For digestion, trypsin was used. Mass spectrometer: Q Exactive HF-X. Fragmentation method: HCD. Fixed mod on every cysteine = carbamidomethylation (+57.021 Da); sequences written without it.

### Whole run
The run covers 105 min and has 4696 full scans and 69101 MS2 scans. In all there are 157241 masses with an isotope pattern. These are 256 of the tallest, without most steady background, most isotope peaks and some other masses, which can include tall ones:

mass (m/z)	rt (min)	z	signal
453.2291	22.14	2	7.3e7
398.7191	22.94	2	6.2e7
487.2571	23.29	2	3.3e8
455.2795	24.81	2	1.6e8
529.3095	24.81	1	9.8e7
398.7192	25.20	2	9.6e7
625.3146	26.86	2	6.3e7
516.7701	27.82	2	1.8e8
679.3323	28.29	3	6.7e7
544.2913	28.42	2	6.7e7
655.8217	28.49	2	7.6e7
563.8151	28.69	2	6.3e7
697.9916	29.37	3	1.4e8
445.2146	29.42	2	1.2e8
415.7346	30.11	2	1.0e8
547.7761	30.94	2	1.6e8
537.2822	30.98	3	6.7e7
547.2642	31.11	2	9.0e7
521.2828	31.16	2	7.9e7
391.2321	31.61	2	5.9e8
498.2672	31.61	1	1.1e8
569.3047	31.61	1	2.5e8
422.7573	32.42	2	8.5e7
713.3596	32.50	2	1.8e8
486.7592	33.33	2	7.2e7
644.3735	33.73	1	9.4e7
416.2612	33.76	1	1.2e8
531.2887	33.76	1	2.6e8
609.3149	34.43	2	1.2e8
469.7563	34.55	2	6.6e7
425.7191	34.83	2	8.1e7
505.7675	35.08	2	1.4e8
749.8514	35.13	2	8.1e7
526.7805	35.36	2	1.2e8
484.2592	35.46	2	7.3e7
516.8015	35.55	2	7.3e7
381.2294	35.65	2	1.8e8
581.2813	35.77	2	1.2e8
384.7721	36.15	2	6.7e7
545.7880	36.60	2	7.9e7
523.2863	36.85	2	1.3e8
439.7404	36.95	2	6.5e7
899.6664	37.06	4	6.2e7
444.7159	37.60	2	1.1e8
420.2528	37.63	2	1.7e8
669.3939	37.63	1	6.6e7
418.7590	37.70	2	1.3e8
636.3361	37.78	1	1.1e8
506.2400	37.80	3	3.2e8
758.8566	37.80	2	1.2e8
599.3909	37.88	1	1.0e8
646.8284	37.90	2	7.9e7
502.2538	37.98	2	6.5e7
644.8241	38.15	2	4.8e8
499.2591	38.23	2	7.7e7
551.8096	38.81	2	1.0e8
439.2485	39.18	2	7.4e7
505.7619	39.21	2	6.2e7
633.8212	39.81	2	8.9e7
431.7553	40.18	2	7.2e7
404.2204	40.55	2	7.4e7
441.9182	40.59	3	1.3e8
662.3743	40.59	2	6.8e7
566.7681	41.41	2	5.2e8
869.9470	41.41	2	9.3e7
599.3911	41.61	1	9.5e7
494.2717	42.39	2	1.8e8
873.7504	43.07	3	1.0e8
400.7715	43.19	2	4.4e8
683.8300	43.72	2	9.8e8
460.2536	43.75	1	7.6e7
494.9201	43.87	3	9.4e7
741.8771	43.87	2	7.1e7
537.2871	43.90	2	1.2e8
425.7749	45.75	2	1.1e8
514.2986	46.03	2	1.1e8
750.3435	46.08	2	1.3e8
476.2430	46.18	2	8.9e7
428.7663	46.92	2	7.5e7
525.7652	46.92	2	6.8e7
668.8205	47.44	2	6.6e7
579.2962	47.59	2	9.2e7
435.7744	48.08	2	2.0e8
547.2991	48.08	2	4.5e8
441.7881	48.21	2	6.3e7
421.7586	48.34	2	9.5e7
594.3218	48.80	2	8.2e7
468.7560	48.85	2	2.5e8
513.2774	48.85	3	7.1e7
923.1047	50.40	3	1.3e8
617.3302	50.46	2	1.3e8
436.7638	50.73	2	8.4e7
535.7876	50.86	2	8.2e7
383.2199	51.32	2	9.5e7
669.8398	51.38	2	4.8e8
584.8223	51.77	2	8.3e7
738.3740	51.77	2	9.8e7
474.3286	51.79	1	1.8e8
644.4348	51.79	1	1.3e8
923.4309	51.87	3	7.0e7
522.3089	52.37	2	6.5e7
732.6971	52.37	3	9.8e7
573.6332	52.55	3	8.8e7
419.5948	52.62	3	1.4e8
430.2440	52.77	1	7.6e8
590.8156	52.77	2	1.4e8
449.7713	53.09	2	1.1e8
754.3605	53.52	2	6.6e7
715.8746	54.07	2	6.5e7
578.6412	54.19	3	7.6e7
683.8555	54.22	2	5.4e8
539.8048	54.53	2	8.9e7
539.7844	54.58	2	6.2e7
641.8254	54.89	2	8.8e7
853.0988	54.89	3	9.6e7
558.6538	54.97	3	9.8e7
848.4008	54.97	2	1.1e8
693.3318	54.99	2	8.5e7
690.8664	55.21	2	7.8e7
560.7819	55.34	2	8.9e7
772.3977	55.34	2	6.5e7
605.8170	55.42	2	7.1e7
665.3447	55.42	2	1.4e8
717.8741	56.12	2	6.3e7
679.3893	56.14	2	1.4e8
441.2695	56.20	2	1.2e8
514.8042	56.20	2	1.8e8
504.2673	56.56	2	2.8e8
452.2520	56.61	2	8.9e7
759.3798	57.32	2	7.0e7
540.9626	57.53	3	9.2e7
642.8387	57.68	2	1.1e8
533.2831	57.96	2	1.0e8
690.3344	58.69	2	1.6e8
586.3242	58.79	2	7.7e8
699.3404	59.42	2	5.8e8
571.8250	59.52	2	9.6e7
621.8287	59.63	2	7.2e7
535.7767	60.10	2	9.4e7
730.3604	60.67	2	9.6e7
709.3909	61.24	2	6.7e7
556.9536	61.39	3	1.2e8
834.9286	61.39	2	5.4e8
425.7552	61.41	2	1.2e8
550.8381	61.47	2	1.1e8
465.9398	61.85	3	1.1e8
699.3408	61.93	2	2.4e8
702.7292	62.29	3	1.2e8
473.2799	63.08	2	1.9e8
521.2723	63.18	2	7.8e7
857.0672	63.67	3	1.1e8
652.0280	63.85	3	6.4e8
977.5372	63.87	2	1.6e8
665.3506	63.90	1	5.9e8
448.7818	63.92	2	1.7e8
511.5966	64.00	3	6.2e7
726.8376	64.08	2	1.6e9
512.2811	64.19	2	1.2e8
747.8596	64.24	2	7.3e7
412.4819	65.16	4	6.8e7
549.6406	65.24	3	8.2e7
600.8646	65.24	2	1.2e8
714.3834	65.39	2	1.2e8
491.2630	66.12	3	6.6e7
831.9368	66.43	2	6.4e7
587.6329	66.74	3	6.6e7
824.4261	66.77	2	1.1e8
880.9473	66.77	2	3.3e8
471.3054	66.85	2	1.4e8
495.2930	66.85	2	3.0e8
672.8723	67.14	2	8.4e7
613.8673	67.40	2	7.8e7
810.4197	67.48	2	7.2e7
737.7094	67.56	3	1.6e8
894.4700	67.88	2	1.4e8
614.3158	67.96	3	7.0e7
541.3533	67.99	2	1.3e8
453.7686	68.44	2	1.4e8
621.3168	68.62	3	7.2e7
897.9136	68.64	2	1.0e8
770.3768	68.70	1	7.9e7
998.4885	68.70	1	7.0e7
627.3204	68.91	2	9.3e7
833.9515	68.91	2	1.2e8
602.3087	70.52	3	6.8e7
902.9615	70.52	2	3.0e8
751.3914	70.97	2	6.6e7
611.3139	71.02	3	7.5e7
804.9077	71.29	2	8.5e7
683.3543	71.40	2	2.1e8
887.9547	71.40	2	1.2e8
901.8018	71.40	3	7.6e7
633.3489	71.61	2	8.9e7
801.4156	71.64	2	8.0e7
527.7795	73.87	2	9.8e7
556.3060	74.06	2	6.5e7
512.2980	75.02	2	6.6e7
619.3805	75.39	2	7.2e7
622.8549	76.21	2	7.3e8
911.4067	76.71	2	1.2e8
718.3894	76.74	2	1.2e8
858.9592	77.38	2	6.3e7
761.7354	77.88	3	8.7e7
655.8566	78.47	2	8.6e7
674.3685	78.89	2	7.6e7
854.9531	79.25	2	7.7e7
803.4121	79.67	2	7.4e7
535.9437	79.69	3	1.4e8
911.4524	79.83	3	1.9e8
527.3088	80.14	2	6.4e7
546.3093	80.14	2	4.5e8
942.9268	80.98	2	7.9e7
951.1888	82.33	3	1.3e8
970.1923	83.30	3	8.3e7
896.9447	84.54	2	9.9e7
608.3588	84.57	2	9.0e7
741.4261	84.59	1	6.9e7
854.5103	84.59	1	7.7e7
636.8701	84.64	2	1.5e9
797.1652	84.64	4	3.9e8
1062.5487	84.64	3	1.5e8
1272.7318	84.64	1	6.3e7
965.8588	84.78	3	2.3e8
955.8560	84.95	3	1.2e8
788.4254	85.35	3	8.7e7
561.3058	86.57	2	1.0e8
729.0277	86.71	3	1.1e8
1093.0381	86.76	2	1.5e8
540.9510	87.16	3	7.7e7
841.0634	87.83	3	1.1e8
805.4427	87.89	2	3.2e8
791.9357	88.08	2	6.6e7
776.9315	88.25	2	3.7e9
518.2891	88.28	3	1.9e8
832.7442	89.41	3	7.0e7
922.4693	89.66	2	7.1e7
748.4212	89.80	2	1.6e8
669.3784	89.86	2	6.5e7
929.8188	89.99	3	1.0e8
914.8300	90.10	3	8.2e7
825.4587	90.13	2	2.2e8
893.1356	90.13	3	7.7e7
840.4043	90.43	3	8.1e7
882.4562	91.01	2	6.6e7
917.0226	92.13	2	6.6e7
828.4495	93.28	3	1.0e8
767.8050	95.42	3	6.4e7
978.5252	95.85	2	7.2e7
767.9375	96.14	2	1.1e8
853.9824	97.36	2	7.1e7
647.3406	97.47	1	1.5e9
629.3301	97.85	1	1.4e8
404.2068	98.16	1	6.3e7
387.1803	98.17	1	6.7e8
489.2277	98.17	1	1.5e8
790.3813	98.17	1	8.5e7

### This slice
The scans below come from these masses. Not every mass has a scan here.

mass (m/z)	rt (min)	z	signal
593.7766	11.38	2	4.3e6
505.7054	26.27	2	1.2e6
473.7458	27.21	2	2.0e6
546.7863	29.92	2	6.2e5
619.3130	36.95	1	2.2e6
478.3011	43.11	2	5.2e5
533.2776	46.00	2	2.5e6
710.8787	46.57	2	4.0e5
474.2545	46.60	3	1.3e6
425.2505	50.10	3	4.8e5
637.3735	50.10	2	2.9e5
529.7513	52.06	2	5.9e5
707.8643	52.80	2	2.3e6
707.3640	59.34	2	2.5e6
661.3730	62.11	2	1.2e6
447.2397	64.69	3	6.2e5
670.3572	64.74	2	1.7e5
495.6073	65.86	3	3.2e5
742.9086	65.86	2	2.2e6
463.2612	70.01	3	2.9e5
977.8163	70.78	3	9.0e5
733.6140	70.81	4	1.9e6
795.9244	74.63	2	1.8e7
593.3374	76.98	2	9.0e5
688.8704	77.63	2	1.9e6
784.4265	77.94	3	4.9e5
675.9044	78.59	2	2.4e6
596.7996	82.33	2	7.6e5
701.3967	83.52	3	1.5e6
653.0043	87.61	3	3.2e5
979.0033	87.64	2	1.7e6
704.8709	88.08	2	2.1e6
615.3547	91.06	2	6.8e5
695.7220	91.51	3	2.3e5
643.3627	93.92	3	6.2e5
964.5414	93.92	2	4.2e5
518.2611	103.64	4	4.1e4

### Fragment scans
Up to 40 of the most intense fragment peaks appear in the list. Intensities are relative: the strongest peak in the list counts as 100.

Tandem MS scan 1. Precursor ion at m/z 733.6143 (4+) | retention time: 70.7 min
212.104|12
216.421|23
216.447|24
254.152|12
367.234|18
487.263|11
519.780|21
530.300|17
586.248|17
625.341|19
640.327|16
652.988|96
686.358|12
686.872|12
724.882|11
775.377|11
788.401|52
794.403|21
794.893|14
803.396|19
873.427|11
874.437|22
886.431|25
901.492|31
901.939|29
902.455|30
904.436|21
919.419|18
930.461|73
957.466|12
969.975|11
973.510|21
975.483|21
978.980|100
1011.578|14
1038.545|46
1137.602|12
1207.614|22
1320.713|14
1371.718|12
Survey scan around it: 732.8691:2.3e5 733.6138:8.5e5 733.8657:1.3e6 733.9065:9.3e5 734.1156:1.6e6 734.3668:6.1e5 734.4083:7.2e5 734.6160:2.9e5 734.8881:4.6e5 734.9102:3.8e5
Fragment matches: 625.341 is y5, 788.401 is y6, 901.492 is y7, 1038.545 is y8, 519.780 is y8++, 1137.602 is y9, 1371.718 is y11, 686.358 is y11++, 794.403 is y13++, 873.427 is y15++, 901.939 is y16++, 930.461 is y17++, 978.980 is y18++, 652.988 is y18+++, 530.300 is b5, 803.396 is b8, 904.436 is b9, 975.483 is b10, 969.975 is y18-H2O++, 886.431 is b9-H2O, 957.466 is b10-H2O, 212.104 is PGG internal, 254.152 is PGV internal, 367.234 is PGVI internal
Candidate: YPGVISADTAPGGGTTDYAVHIYHEALR (0.95)

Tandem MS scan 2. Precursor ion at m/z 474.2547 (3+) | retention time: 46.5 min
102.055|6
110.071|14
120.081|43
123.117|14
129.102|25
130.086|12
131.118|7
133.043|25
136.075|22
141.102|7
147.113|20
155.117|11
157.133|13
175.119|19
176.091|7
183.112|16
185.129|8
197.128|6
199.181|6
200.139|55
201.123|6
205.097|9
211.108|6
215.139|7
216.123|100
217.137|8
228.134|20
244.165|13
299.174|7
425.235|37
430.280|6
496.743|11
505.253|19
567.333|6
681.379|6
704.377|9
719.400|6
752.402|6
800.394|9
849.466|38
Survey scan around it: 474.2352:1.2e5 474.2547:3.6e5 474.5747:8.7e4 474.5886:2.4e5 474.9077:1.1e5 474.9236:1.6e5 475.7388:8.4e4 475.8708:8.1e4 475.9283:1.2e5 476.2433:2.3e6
Fragment matches: 175.119 is y1, 430.280 is y4, 567.333 is y5, 681.379 is y6, 752.402 is y7, 849.466 is y8, 425.235 is y8++, 505.253 is y9++, 228.134 is b2, 299.174 is b3, 496.743 is y9-NH3++, 211.108 is b2-NH3, 200.139 is a2, 110.071 is imm. H, 133.043 is imm. C(cam)
Candidate: NLALCPANHAAIR (0.99)

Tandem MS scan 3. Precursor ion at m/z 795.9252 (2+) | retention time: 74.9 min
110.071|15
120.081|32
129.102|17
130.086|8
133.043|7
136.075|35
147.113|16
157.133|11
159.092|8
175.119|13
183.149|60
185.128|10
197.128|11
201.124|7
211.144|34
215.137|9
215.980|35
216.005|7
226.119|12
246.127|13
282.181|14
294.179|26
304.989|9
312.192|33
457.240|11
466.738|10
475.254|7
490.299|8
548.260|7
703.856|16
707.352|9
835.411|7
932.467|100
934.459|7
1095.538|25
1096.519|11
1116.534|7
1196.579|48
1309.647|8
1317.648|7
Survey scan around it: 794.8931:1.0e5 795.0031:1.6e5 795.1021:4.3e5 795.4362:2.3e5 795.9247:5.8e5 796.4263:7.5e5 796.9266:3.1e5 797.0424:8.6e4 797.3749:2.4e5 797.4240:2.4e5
Fragment matches: 147.113 is y1, 707.352 is y6, 835.411 is y7, 932.467 is y8, 466.738 is y8++, 1095.538 is y9, 548.260 is y9++, 1196.579 is y10, 1309.647 is y11, 703.856 is y12++, 185.128 is b2, 282.181 is b3, 129.102 is y1-H2O, 130.086 is y1-NH3, 157.133 is a2, 183.149 is PI-CO internal, 197.128 is IT-H2O internal, 211.144 is PI internal, 215.137 is IT internal, 226.119 is PQ internal, 294.179 is PIT-H2O internal, 312.192 is PIT internal, 475.254 is PITY internal, 136.075 is imm. Y
Candidate: LAPITYPQGLQMMK (0.99)

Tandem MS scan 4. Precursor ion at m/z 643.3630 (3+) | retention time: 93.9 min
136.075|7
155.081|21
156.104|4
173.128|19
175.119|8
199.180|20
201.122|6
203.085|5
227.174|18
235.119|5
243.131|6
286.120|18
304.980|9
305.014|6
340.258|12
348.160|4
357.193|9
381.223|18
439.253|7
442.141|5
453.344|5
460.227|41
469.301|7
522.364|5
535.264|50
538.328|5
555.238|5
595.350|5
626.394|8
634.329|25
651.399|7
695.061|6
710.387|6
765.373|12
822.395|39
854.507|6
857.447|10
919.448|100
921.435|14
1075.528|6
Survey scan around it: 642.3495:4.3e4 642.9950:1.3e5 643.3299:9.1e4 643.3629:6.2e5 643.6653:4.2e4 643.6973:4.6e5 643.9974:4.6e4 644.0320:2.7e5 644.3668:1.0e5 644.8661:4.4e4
Fragment matches: 175.119 is y1, 535.264 is y5, 634.329 is y6, 765.373 is y7, 822.395 is y8, 919.448 is y9, 460.227 is y9++, 1075.528 is y11, 227.174 is b2, 340.258 is b3, 453.344 is b4, 199.180 is a2, 155.081 is PG internal, 173.128 is TV-CO internal, 201.122 is TV internal, 203.085 is AM internal, 243.131 is LE internal, 286.120 is PGM internal, 469.301 is ILLE internal
Candidate: IILLETVAGVPGMVGAMTR (0.99)

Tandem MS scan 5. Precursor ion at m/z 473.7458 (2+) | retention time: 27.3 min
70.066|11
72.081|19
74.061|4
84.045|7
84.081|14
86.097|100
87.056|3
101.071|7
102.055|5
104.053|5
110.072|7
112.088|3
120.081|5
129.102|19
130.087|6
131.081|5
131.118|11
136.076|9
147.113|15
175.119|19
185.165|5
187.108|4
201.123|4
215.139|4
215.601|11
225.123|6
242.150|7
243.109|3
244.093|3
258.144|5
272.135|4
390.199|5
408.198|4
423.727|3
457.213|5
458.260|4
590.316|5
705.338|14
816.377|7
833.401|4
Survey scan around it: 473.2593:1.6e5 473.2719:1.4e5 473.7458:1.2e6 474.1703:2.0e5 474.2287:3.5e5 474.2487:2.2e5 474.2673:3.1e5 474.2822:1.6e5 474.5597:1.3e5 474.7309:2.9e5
Fragment matches: 147.113 is y1, 390.199 is y3, 590.316 is y5, 705.338 is y6, 833.401 is y7, 242.150 is b2, 129.102 is y1-H2O, 130.087 is y1-NH3, 258.144 is y2-H2O, 816.377 is y7-NH3, 408.198 is y7-H2O++, 225.123 is b2-NH3, 201.123 is SL internal, 244.093 is QD internal, 84.045 is imm. E-H2O, 84.081 is imm. K-NH3, 86.097 is imm. L/I, 87.056 is imm. N, 101.071 is imm. Q, 102.055 is imm. E
Candidate: IQDSLNEK (0.95)

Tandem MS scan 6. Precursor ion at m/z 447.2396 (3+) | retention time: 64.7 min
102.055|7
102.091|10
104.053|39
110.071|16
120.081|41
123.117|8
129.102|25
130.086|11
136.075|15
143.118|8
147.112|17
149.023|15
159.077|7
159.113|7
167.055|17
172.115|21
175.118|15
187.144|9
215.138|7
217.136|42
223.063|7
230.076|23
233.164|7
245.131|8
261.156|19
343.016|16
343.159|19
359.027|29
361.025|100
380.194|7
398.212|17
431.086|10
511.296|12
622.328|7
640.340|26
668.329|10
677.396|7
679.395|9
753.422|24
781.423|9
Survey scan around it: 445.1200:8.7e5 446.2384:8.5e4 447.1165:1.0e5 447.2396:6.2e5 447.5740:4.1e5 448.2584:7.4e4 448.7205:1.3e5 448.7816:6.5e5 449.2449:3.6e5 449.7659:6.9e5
Fragment matches: 147.112 is y1, 261.156 is y2, 398.212 is y3, 511.296 is y4, 640.340 is y5, 753.422 is y6, 245.131 is b2, 129.102 is y1-H2O, 130.086 is y1-NH3, 622.328 is y5-H2O, 217.136 is a2, 343.159 is LDN internal, 380.194 is ELH internal, 102.055 is imm. E, 104.053 is imm. M, 110.071 is imm. H
Candidate: MLDNLLELHNK (0.99)

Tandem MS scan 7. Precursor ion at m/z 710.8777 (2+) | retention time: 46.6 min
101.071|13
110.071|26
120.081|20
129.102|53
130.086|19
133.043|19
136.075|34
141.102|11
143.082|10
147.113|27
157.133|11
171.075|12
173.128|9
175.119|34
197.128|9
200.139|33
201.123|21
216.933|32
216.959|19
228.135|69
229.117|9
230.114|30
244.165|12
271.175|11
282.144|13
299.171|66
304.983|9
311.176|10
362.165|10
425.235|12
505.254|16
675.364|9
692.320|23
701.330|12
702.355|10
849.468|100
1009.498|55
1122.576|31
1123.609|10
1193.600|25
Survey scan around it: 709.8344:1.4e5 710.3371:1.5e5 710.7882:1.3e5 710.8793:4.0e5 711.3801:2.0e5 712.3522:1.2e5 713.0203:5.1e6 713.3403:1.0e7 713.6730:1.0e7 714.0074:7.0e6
Same neutral mass as scan 2, in a different charge state and at about the same time. Recurring here: that scan's b2, b3, y1, y8, y8++ and y9++.
Fragment matches: 175.119 is y1, 849.468 is y8, 425.235 is y8++, 1009.498 is y9, 505.254 is y9++, 1122.576 is y10, 1193.600 is y11, 228.135 is b2, 299.171 is b3, 282.144 is b3-NH3, 200.139 is a2, 271.175 is a3, 702.355 is precursor-NH3++, 143.082 is AA internal, 110.071 is imm. H, 133.043 is imm. C(cam)
Candidate: NLALCPANHAAIR (0.90)

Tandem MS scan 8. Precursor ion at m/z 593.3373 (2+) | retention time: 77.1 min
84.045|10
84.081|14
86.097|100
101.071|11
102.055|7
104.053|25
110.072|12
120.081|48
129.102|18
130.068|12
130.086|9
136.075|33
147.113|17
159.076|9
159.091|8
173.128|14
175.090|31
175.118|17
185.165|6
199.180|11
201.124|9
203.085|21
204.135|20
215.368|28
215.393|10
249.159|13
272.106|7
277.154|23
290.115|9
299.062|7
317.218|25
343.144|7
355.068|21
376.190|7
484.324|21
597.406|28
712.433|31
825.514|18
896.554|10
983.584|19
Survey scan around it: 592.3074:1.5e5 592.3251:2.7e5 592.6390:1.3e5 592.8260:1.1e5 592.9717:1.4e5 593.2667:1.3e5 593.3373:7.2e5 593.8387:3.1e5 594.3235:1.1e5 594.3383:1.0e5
Fragment matches: 175.118 is y1, 484.324 is y4, 597.406 is y5, 712.433 is y6, 825.514 is y7, 896.554 is y8, 983.584 is y9, 203.085 is b2, 290.115 is b3, 272.106 is b3-H2O, 343.144 is b4-H2O, 175.090 is a2, 159.076 is AS internal, 86.097 is imm. L/I, 104.053 is imm. M
Candidate: MASALDLPLVR (0.99)

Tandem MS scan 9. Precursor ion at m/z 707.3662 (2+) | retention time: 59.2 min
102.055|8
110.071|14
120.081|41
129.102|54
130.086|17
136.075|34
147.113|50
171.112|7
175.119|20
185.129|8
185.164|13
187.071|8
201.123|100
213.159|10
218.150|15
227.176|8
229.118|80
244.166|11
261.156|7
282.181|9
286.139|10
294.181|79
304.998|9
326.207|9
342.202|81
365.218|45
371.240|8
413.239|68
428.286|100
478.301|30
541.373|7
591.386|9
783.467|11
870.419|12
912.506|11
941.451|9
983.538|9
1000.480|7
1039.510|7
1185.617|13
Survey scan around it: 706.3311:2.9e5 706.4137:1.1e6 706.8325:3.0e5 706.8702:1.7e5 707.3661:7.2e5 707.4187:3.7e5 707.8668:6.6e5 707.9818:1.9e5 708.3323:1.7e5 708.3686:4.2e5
Fragment matches: 147.113 is y1, 218.150 is y2, 428.286 is y4, 541.373 is y5, 783.467 is y7, 912.506 is y8, 983.538 is y9, 1185.617 is y11, 229.118 is b2, 129.102 is y1-H2O, 130.086 is y1-NH3, 201.123 is a2, 282.181 is PLA internal, 102.055 is imm. E
Candidate: DLSDAENQIPLAK (0.99)

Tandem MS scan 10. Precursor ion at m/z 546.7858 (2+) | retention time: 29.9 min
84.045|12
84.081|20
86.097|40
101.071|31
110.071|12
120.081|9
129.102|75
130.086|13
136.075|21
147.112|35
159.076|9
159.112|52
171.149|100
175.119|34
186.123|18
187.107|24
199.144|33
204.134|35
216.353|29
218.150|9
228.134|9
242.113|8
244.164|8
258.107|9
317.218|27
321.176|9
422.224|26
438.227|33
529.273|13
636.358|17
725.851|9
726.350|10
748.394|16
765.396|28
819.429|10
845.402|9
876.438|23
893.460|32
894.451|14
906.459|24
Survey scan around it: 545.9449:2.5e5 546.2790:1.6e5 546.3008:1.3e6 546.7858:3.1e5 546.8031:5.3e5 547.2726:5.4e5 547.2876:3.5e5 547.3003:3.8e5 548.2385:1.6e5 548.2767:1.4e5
Fragment matches: 175.119 is y1, 748.394 is y7, 819.429 is y8, 906.459 is y9, 187.107 is b2, 159.112 is a2, 84.045 is imm. Q-NH3, 86.097 is imm. L/I, 101.071 is imm. Q
Candidate: SVSASQASLSR (0.80) / anything else (0.20)

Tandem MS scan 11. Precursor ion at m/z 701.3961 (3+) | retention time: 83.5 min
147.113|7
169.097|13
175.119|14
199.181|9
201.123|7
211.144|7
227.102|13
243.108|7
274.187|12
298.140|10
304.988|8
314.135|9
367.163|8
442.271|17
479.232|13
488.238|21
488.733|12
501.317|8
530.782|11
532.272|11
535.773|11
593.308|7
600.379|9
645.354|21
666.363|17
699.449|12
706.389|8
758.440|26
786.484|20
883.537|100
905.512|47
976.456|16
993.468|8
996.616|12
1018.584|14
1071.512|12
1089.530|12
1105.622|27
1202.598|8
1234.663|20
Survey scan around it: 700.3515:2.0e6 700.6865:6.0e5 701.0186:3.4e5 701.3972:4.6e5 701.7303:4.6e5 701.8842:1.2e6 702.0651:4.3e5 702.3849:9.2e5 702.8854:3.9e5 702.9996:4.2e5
Fragment matches: 175.119 is y1, 274.187 is y2, 501.317 is y4, 600.379 is y5, 699.449 is y6, 786.484 is y7, 883.537 is y8, 442.271 is y8++, 996.616 is y9, 243.108 is b2, 993.468 is b9, 976.456 is b9-NH3, 488.238 is b9-H2O++, 488.733 is b9-NH3++, 1089.530 is b10-NH3, 201.123 is SI internal, 211.144 is LP internal
Candidate: QNLAQVHDSILPSVVNLVR (0.99)
Probable co-eluting peptide: APESLFLLEEVR, 2+, precursor 701.88. Ions: 169.097 is b2, 298.140 is b3, 532.272 is y4, 645.354 is y5, 758.440 is y6, 905.512 is y7, 1018.584 is y8, 1105.622 is y9, 1234.663 is y10

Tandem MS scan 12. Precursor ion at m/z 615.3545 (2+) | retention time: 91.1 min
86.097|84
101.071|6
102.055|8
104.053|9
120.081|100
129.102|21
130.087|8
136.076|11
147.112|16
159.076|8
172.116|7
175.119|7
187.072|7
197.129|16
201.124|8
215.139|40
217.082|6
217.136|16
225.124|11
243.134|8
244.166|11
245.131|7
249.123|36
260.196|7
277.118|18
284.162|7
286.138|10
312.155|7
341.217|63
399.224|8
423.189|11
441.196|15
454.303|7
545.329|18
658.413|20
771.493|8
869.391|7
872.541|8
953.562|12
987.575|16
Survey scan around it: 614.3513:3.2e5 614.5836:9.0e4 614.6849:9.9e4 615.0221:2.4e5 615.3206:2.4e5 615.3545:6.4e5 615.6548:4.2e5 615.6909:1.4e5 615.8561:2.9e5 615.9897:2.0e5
Fragment matches: 147.112 is y1, 260.196 is y2, 545.329 is y5, 658.413 is y6, 771.493 is y7, 872.541 is y8, 987.575 is y9, 243.134 is b2, 129.102 is y1-H2O, 130.087 is y1-NH3, 225.124 is b2-H2O, 441.196 is b4-H2O, 102.055 is a1, 215.139 is a2, 286.138 is LGD internal, 399.224 is LLGD internal, 86.097 is imm. L/I
Candidate: EIDTLLGDILK (0.99)

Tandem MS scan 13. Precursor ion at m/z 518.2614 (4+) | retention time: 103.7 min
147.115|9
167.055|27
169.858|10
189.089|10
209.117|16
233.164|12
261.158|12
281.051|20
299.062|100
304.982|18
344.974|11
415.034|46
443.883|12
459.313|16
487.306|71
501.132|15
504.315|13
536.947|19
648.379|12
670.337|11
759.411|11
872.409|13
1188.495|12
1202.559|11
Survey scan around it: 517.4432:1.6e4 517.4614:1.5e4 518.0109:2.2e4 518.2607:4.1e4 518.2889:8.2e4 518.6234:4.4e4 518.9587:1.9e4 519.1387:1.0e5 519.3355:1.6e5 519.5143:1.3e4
Fragment matches: no assignments
Candidate: unidentified

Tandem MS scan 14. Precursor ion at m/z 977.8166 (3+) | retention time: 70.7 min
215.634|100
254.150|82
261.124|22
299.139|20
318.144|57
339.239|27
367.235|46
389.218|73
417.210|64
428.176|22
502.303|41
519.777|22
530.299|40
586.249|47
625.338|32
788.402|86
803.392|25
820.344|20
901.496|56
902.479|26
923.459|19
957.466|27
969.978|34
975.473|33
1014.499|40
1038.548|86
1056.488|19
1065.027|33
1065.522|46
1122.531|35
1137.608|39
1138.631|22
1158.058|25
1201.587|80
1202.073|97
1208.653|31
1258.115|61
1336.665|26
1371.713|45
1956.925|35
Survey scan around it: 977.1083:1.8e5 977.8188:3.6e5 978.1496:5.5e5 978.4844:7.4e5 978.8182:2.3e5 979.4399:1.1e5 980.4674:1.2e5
Same neutral mass as scan 1, in a different charge state and at about the same time. Recurring here: scan 1's b10, y5, y6, y7, y8, y8++, y9 and y11.
Fragment matches: 625.338 is y5, 788.402 is y6, 901.496 is y7, 1038.548 is y8, 519.777 is y8++, 1137.608 is y9, 1208.653 is y10, 1371.713 is y11, 1956.925 is y18, 1014.499 is y19++, 1065.027 is y20++, 1122.531 is y21++, 1158.058 is y22++, 1201.587 is y23++, 1258.115 is y24++, 923.459 is y27+++, 261.124 is b2, 318.144 is b3, 417.210 is b4, 530.299 is b5, 803.392 is b8, 975.473 is b10, 969.978 is y18-H2O++, 957.466 is b10-H2O, 389.218 is a4, 502.303 is a5, 254.150 is PGV internal, 367.235 is PGVI internal, 1065.522 is y20++ M+1
Candidate: YPGVISADTAPGGGTTDYAVHIYHEALR (0.99)

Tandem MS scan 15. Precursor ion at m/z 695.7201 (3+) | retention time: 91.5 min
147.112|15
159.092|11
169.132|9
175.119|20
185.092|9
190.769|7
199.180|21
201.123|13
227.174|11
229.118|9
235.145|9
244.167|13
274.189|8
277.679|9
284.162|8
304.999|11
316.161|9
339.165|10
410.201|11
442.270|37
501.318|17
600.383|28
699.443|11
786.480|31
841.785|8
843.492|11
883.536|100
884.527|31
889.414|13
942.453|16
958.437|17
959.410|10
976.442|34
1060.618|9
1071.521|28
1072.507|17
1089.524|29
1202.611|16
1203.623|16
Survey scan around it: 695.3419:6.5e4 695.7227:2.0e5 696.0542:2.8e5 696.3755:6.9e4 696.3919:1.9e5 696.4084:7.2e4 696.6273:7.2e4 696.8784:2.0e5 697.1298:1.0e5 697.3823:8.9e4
Relative to scan 11, the neutral mass is about 17.03 Da lighter. Shared peaks include that scan's y1, y2, y4, y5, y6, y7, y8 and y8++. Moved by the same mass: scan 11's b9 to 976.442.
Fragment matches: 175.119 is y1, 274.189 is y2, 501.318 is y4, 600.383 is y5, 699.443 is y6, 786.480 is y7, 883.536 is y8, 442.270 is y8++, 339.165 is b3, 410.201 is b4, 889.414 is b8, 976.442 is b9, 1089.524 is b10, 1202.611 is b11, 958.437 is b9-H2O, 959.410 is b9-NH3, 1071.521 is b10-H2O, 1072.507 is b10-NH3, 185.092 is PS internal, 199.180 is IL-CO internal, 201.123 is SI internal, 227.174 is IL internal, 284.162 is PSV internal, 1203.623 is b11 M+1
Candidate: [Gln->pyro-Glu]-QNLAQVHDSILPSVVNLVR (0.99)

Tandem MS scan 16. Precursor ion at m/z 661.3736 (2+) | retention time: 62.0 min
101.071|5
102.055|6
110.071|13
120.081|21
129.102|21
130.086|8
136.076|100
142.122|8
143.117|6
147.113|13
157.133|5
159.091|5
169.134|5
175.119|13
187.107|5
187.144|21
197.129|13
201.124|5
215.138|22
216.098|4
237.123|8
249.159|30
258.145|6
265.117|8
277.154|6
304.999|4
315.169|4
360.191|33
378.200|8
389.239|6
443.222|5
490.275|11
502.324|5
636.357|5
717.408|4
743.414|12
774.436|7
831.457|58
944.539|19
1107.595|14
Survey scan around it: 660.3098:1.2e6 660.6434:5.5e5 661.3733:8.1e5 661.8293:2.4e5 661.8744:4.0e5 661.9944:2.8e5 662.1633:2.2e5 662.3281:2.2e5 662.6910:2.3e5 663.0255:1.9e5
Fragment matches: 147.113 is y1, 389.239 is y3, 502.324 is y4, 717.408 is y6, 774.436 is y7, 831.457 is y8, 944.539 is y9, 1107.595 is y10, 215.138 is b2, 378.200 is b3, 129.102 is y1-H2O, 130.086 is y1-NH3, 258.145 is y2-H2O, 197.129 is b2-H2O, 360.191 is b3-H2O, 187.144 is a2, 216.098 is SQ internal, 237.123 is TY-CO internal, 249.159 is YI-CO internal, 265.117 is TY internal, 277.154 is YI internal, 101.071 is imm. Q, 102.055 is imm. E, 136.076 is imm. Y
Candidate: LTYIGGSQLLEK (0.99)

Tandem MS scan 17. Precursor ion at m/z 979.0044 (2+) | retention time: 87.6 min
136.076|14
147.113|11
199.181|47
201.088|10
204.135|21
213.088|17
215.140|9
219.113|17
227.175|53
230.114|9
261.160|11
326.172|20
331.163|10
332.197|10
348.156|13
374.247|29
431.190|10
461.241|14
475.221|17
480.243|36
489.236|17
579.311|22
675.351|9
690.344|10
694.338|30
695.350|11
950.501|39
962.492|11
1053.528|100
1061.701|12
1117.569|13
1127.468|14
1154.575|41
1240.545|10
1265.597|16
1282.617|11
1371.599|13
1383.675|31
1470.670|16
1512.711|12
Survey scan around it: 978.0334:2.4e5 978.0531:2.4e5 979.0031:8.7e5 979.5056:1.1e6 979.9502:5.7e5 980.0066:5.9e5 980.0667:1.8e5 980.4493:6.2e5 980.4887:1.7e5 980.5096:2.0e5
Fragment matches: 147.113 is y1, 204.135 is y2, 480.243 is y4, 579.311 is y5, 694.338 is y6, 1053.528 is y9, 1154.575 is y10, 1282.617 is y11, 1383.675 is y12, 1512.711 is y13, 227.175 is b2, 374.247 is b3, 1265.597 is y11-NH3, 199.181 is a2, 201.088 is AE internal, 219.113 is FA internal, 230.114 is TQ internal, 261.160 is LF internal, 331.163 is TQT internal, 332.197 is LFA internal, 348.156 is FAE internal, 461.241 is LFAE internal, 475.221 is PYVD internal, 136.076 is imm. Y
Candidate: LLFAETQTPYVDVFEGK (0.99)

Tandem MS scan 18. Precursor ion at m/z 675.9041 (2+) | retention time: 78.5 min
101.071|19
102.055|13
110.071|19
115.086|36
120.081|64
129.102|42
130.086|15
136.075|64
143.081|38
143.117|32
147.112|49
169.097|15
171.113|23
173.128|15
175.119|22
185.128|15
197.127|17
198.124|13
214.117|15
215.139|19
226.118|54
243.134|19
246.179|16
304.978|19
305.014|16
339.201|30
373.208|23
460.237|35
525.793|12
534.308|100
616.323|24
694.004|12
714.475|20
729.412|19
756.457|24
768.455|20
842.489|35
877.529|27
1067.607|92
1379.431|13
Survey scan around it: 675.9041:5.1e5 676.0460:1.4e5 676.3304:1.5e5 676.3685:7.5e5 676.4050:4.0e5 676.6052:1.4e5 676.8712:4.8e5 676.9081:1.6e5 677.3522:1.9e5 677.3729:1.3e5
Fragment matches: 147.112 is y1, 373.208 is y3, 460.237 is y4, 616.323 is y6, 729.412 is y7, 842.489 is y8, 1067.607 is y10, 534.308 is y10++, 171.113 is b2, 129.102 is y1-H2O, 130.086 is y1-NH3, 525.793 is y10-NH3++, 143.117 is a2, 339.201 is IPQ internal, 101.071 is imm. Q, 102.055 is imm. E
Candidate: GIIPQLIGVSPEK (0.99)

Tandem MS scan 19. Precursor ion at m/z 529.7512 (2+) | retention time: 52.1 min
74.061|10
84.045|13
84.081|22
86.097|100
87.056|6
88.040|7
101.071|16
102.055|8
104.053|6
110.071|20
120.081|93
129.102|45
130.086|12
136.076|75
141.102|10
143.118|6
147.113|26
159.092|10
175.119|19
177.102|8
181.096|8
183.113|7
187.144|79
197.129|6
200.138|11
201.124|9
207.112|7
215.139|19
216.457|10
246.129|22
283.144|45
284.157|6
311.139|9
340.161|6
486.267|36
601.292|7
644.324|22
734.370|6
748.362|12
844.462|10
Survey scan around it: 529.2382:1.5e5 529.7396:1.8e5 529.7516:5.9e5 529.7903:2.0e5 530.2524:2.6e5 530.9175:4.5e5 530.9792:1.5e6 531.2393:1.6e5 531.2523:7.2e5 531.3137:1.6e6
Fragment matches: 147.113 is y1, 486.267 is y4, 601.292 is y5, 748.362 is y6, 311.139 is b2, 129.102 is y1-H2O, 130.086 is y1-NH3, 283.144 is a2, 340.161 is PNQ internal, 84.045 is imm. Q-NH3, 84.081 is imm. K-NH3, 87.056 is imm. N, 88.040 is imm. D, 101.071 is imm. Q, 120.081 is imm. F, 136.076 is imm. Y
Candidate: FYFDPNQK (0.85) / anything else (0.15)

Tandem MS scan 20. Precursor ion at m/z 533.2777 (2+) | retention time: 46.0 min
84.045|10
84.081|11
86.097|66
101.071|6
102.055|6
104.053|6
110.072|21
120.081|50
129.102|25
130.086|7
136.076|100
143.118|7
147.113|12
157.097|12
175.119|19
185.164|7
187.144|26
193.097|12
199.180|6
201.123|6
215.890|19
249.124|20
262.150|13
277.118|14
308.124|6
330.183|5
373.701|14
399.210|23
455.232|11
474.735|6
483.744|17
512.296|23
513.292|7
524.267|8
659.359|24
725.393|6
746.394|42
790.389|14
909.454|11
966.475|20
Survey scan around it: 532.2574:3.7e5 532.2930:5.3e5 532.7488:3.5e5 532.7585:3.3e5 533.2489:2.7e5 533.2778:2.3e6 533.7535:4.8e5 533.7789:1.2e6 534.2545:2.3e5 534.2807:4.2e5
Fragment matches: 175.119 is y1, 262.150 is y2, 399.210 is y3, 512.296 is y4, 659.359 is y5, 330.183 is y5++, 746.394 is y6, 373.701 is y6++, 909.454 is y7, 455.232 is y7++, 966.475 is y8, 483.744 is y8++, 157.097 is b2, 474.735 is y8-H2O++, 129.102 is a2, 524.267 is precursor-H2O++, 308.124 is GYS internal, 86.097 is imm. L/I, 110.072 is imm. H, 120.081 is imm. F, 136.076 is imm. Y
Candidate: VGYSFLHSR (0.99)

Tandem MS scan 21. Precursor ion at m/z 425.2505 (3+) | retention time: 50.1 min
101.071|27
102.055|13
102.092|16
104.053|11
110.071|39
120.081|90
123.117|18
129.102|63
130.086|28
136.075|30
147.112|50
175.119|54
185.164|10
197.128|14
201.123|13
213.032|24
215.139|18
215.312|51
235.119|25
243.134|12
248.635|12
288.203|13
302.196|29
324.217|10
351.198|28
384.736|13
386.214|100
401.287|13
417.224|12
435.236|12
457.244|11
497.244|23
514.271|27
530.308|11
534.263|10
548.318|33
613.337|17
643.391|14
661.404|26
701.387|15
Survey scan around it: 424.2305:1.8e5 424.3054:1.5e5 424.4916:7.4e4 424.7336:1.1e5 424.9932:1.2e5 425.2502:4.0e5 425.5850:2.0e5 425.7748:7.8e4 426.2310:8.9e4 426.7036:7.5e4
Fragment matches: 175.119 is y1, 386.214 is y3, 514.271 is y4, 613.337 is y5, 235.119 is b2, 435.236 is b4, 548.318 is b5, 661.404 is b6, 497.244 is y4-NH3, 417.224 is b4-H2O, 530.308 is b5-H2O, 643.391 is b6-H2O, 101.071 is imm. Q, 110.071 is imm. H
Candidate: PHSILLVQPNR (0.99)

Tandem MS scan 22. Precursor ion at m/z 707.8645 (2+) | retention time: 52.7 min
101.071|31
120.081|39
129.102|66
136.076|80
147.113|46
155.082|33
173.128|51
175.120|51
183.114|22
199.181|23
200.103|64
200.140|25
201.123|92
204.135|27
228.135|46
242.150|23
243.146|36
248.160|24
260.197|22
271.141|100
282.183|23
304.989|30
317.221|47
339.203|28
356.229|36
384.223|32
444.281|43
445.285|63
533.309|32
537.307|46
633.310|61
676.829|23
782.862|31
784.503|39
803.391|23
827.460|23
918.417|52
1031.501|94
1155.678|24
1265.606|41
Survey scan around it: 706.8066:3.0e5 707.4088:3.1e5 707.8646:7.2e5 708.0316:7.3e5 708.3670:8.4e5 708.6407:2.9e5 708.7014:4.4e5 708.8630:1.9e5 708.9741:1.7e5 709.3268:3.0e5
Fragment matches: 147.113 is y1, 204.135 is y2, 317.221 is y3, 803.391 is y8, 918.417 is y9, 1031.501 is y10, 200.103 is b3, 271.141 is b4, 384.223 is b5, 129.102 is y1-H2O, 101.071 is a2, 243.146 is a4, 356.229 is a5
Candidate: AGAAILDADGNEIGK (0.99)

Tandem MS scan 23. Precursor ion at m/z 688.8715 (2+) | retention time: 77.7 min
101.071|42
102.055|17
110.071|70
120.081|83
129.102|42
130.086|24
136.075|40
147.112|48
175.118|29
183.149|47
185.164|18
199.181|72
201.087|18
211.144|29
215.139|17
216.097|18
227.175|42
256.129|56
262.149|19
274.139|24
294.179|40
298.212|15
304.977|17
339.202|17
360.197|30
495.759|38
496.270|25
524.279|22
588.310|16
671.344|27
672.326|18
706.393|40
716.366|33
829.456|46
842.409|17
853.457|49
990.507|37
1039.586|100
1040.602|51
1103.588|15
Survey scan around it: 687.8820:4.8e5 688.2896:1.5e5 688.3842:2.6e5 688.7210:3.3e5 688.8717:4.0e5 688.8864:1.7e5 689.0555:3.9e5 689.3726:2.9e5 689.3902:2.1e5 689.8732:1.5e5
Fragment matches: 147.112 is y1, 294.179 is y2, 706.393 is y6, 853.457 is y7, 990.507 is y8, 495.759 is y8++, 1103.588 is y9, 274.139 is b3, 524.279 is b5, 671.344 is b6, 842.409 is b8, 129.102 is y1-H2O, 130.086 is y1-NH3, 256.129 is b3-H2O, 101.071 is imm. Q, 110.071 is imm. H, 120.081 is imm. F
Candidate: SSVLHFGNLQFK (0.99)

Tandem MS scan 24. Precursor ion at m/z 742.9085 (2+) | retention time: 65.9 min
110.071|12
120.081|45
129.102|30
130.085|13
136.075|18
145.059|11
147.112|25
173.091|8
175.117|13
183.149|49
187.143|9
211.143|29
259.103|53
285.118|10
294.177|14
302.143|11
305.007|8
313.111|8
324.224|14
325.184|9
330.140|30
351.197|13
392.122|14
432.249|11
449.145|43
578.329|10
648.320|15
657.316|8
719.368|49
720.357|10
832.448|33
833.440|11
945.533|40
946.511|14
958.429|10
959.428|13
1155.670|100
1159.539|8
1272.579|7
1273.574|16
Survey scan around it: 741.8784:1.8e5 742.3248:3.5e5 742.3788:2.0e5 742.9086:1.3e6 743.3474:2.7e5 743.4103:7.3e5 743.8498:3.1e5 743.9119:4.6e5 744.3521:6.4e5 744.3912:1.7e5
Fragment matches: 175.117 is y1, 432.249 is y4, 648.320 is y6, 719.368 is y7, 832.448 is y8, 945.533 is y9, 1155.670 is y11, 578.329 is y11++, 145.059 is b2, 259.103 is b3, 330.140 is b4, 313.111 is b4-NH3, 302.143 is a4, 173.091 is AT internal, 183.149 is PI-CO internal, 211.143 is PI internal, 324.224 is PIL internal
Candidate: SGNAPILIATDVASR (0.99)

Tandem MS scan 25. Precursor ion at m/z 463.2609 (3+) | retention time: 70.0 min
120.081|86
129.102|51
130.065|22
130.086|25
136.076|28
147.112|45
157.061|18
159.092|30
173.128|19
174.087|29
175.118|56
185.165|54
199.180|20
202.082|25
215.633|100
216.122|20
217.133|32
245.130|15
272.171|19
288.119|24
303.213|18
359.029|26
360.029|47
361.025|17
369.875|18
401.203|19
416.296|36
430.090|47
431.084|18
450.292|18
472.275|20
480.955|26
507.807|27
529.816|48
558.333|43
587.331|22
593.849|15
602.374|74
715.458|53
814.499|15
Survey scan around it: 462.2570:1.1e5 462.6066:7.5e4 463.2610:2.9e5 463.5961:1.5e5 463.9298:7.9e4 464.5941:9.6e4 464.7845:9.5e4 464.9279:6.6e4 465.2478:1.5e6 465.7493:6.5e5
Fragment matches: 175.118 is y1, 303.213 is y2, 416.296 is y3, 602.374 is y4, 715.458 is y5, 450.292 is y7++, 507.807 is y8++, 558.333 is y9++, 593.849 is y10++, 202.082 is b2, 174.087 is a2, 288.119 is ATD internal, 401.203 is TDAL internal, 159.092 is imm. W
Candidate: NSATDALLWLKR (0.99)

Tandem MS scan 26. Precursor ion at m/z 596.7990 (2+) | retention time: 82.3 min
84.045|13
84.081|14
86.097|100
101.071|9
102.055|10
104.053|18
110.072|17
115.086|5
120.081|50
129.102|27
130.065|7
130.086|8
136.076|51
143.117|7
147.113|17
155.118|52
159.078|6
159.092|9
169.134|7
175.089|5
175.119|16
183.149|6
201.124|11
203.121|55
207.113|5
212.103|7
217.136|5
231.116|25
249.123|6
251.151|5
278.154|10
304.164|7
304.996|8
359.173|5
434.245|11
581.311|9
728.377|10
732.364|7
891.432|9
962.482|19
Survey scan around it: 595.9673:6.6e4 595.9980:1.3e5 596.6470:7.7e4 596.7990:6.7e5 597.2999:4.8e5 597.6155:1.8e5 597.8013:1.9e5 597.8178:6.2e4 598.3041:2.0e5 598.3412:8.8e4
Fragment matches: 147.113 is y1, 278.154 is y2, 434.245 is y4, 581.311 is y5, 728.377 is y6, 891.432 is y7, 962.482 is y8, 231.116 is b2, 129.102 is y1-H2O, 130.086 is y1-NH3, 203.121 is a2, 304.164 is FGV internal, 84.081 is imm. K-NH3, 104.053 is imm. M, 120.081 is imm. F, 136.076 is imm. Y
Candidate: VMAYFFGVMK (0.99)

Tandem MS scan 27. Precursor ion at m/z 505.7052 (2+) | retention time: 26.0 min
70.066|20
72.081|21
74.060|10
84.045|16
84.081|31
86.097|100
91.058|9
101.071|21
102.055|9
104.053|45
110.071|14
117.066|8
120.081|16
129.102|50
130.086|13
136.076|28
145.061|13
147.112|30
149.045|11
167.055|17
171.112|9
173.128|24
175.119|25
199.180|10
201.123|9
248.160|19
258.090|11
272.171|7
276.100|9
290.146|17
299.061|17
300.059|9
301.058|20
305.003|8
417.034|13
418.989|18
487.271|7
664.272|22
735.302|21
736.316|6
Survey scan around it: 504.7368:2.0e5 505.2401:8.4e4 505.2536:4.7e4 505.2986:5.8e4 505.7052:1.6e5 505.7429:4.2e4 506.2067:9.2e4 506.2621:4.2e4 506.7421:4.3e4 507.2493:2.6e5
Fragment matches: 175.119 is y1, 290.146 is y2, 664.272 is y5, 735.302 is y6, 145.061 is b2, 276.100 is b3, 258.090 is b3-H2O, 117.066 is a2, 72.081 is imm. V, 104.053 is imm. M
Candidate: GSMACVDDR (0.85) / anything else (0.15)

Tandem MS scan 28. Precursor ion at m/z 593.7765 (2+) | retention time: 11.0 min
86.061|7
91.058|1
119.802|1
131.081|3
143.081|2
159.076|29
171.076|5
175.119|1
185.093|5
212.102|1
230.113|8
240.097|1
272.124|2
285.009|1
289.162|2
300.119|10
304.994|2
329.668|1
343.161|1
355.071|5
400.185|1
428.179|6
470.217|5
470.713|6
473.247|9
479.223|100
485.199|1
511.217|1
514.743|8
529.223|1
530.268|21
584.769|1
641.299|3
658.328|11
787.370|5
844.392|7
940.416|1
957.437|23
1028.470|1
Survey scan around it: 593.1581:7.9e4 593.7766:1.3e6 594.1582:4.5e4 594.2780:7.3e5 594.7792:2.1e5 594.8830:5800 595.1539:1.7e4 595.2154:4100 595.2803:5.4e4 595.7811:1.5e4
Fragment matches: 175.119 is y1, 658.328 is y6, 329.668 is y6++, 844.392 is y8, 1028.470 is y10, 514.743 is y10++, 159.076 is b2, 343.161 is b4, 529.223 is b6, 641.299 is y6-NH3, 511.217 is b6-H2O, 131.081 is a2, 584.769 is precursor-H2O++
Candidate: TGPSADHSTGTR (0.65) / anything else (0.35)

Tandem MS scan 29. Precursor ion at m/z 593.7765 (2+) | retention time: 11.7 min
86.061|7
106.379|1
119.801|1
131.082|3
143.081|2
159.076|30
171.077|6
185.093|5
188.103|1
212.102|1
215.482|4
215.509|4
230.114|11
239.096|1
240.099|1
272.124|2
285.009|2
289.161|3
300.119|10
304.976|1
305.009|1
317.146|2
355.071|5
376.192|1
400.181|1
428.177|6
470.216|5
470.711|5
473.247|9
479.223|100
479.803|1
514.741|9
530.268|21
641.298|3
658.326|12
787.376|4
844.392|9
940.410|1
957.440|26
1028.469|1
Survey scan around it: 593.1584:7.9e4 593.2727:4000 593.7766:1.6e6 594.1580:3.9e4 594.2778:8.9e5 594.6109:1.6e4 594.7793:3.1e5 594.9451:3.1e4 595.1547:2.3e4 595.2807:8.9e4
Fragment matches: 658.326 is y6, 844.392 is y8, 1028.469 is y10, 514.741 is y10++, 159.076 is b2, 641.298 is y6-NH3, 131.082 is a2
Candidate: TGPSADHSTGTR (0.60) / anything else (0.40)

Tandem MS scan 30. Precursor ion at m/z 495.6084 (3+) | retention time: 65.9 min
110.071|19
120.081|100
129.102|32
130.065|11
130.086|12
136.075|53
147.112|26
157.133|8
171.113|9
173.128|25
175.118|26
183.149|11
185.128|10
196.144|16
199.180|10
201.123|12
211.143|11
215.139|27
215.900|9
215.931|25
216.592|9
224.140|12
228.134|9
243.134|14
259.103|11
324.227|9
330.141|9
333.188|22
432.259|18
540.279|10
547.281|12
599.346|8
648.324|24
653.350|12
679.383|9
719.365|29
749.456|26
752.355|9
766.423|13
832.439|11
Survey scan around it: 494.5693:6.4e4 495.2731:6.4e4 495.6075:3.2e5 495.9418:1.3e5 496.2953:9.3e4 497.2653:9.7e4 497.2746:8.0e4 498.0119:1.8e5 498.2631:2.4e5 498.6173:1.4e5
The same neutral mass as scan 24, at another charge and at about the same time. Shared peaks include scan 24's b3, b4, y1, y4, y6, y7 and y8.
Fragment matches: 175.118 is y1, 333.188 is y3, 432.259 is y4, 547.281 is y5, 648.324 is y6, 719.365 is y7, 832.439 is y8, 259.103 is b3, 330.141 is b4, 540.279 is b6, 653.350 is b7, 324.227 is PIL internal
Candidate: SGNAPILIATDVASR (0.99)

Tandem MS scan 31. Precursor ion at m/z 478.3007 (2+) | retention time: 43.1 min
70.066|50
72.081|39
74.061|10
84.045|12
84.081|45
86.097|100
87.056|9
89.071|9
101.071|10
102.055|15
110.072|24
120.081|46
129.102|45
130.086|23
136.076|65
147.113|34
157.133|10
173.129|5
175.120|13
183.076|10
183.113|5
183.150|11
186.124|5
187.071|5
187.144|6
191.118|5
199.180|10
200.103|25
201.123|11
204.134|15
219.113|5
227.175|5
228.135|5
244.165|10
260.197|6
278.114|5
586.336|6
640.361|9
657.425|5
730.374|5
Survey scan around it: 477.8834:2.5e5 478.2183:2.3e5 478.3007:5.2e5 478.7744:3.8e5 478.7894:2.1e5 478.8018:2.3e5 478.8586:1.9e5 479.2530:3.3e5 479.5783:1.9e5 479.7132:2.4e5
Fragment matches: 147.113 is y1, 657.425 is y6, 200.103 is b2, 129.102 is y1-H2O, 130.086 is y1-NH3, 183.076 is b2-NH3, 72.081 is imm. V, 84.045 is imm. Q-NH3, 84.081 is imm. K-NH3, 86.097 is imm. L/I, 101.071 is imm. Q
Candidate: AQVVIAQVK (0.90)

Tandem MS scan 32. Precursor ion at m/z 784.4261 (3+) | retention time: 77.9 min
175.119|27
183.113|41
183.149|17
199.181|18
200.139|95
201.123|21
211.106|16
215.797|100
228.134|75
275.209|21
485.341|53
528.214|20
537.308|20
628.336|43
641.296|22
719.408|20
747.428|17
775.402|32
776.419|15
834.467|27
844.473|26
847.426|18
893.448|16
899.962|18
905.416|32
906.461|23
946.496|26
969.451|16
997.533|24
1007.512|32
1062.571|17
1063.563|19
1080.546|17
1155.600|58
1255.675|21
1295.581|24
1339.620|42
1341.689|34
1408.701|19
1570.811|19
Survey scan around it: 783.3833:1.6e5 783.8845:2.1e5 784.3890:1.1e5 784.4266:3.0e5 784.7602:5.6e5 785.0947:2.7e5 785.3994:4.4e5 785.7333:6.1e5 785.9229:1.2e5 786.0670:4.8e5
Fragment matches: 275.209 is y2, 485.341 is y4, 747.428 is y6, 834.467 is y7, 997.533 is y8, 1155.600 is y10, 1341.689 is y12, 1570.811 is y14, 1062.571 is y19++, 228.134 is b2, 211.106 is b2-NH3, 537.308 is b5-NH3, 200.139 is a2
Candidate: QVLNVNLTQSVGTYSFDPIKK (0.90)

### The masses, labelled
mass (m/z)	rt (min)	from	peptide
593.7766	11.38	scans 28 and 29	TGPSADHSTGTR (uncertain)
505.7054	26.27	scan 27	GSMACVDDR
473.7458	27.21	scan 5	IQDSLNEK
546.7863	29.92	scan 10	SVSASQASLSR (uncertain)
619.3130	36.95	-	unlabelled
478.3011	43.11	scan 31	AQVVIAQVK
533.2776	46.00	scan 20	VGYSFLHSR
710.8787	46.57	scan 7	NLALCPANHAAIR
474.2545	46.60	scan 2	NLALCPANHAAIR
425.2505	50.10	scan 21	PHSILLVQPNR
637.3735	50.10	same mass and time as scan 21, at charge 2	PHSILLVQPNR
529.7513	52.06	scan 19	FYFDPNQK
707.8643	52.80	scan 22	AGAAILDADGNEIGK
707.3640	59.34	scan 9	DLSDAENQIPLAK
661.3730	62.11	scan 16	LTYIGGSQLLEK
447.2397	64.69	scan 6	MLDNLLELHNK
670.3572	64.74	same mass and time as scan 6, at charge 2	MLDNLLELHNK
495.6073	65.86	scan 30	SGNAPILIATDVASR
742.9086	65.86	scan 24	SGNAPILIATDVASR
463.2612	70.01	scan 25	NSATDALLWLKR
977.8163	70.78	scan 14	YPGVISADTAPGGGTTDYAVHIYHEALR
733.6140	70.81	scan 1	YPGVISADTAPGGGTTDYAVHIYHEALR
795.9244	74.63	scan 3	LAPITYPQGLQMMK
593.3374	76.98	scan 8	MASALDLPLVR
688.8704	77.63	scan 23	SSVLHFGNLQFK
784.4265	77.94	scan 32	QVLNVNLTQSVGTYSFDPIKK
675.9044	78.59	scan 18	GIIPQLIGVSPEK
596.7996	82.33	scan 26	VMAYFFGVMK
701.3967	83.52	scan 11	QNLAQVHDSILPSVVNLVR
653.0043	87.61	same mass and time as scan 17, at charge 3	LLFAETQTPYVDVFEGK
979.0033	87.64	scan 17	LLFAETQTPYVDVFEGK
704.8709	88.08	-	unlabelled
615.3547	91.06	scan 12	EIDTLLGDILK
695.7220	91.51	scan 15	[Gln->pyro-Glu]-QNLAQVHDSILPSVVNLVR
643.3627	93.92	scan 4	IILLETVAGVPGMVGAMTR
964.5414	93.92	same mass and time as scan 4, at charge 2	IILLETVAGVPGMVGAMTR
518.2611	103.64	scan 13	unlabelled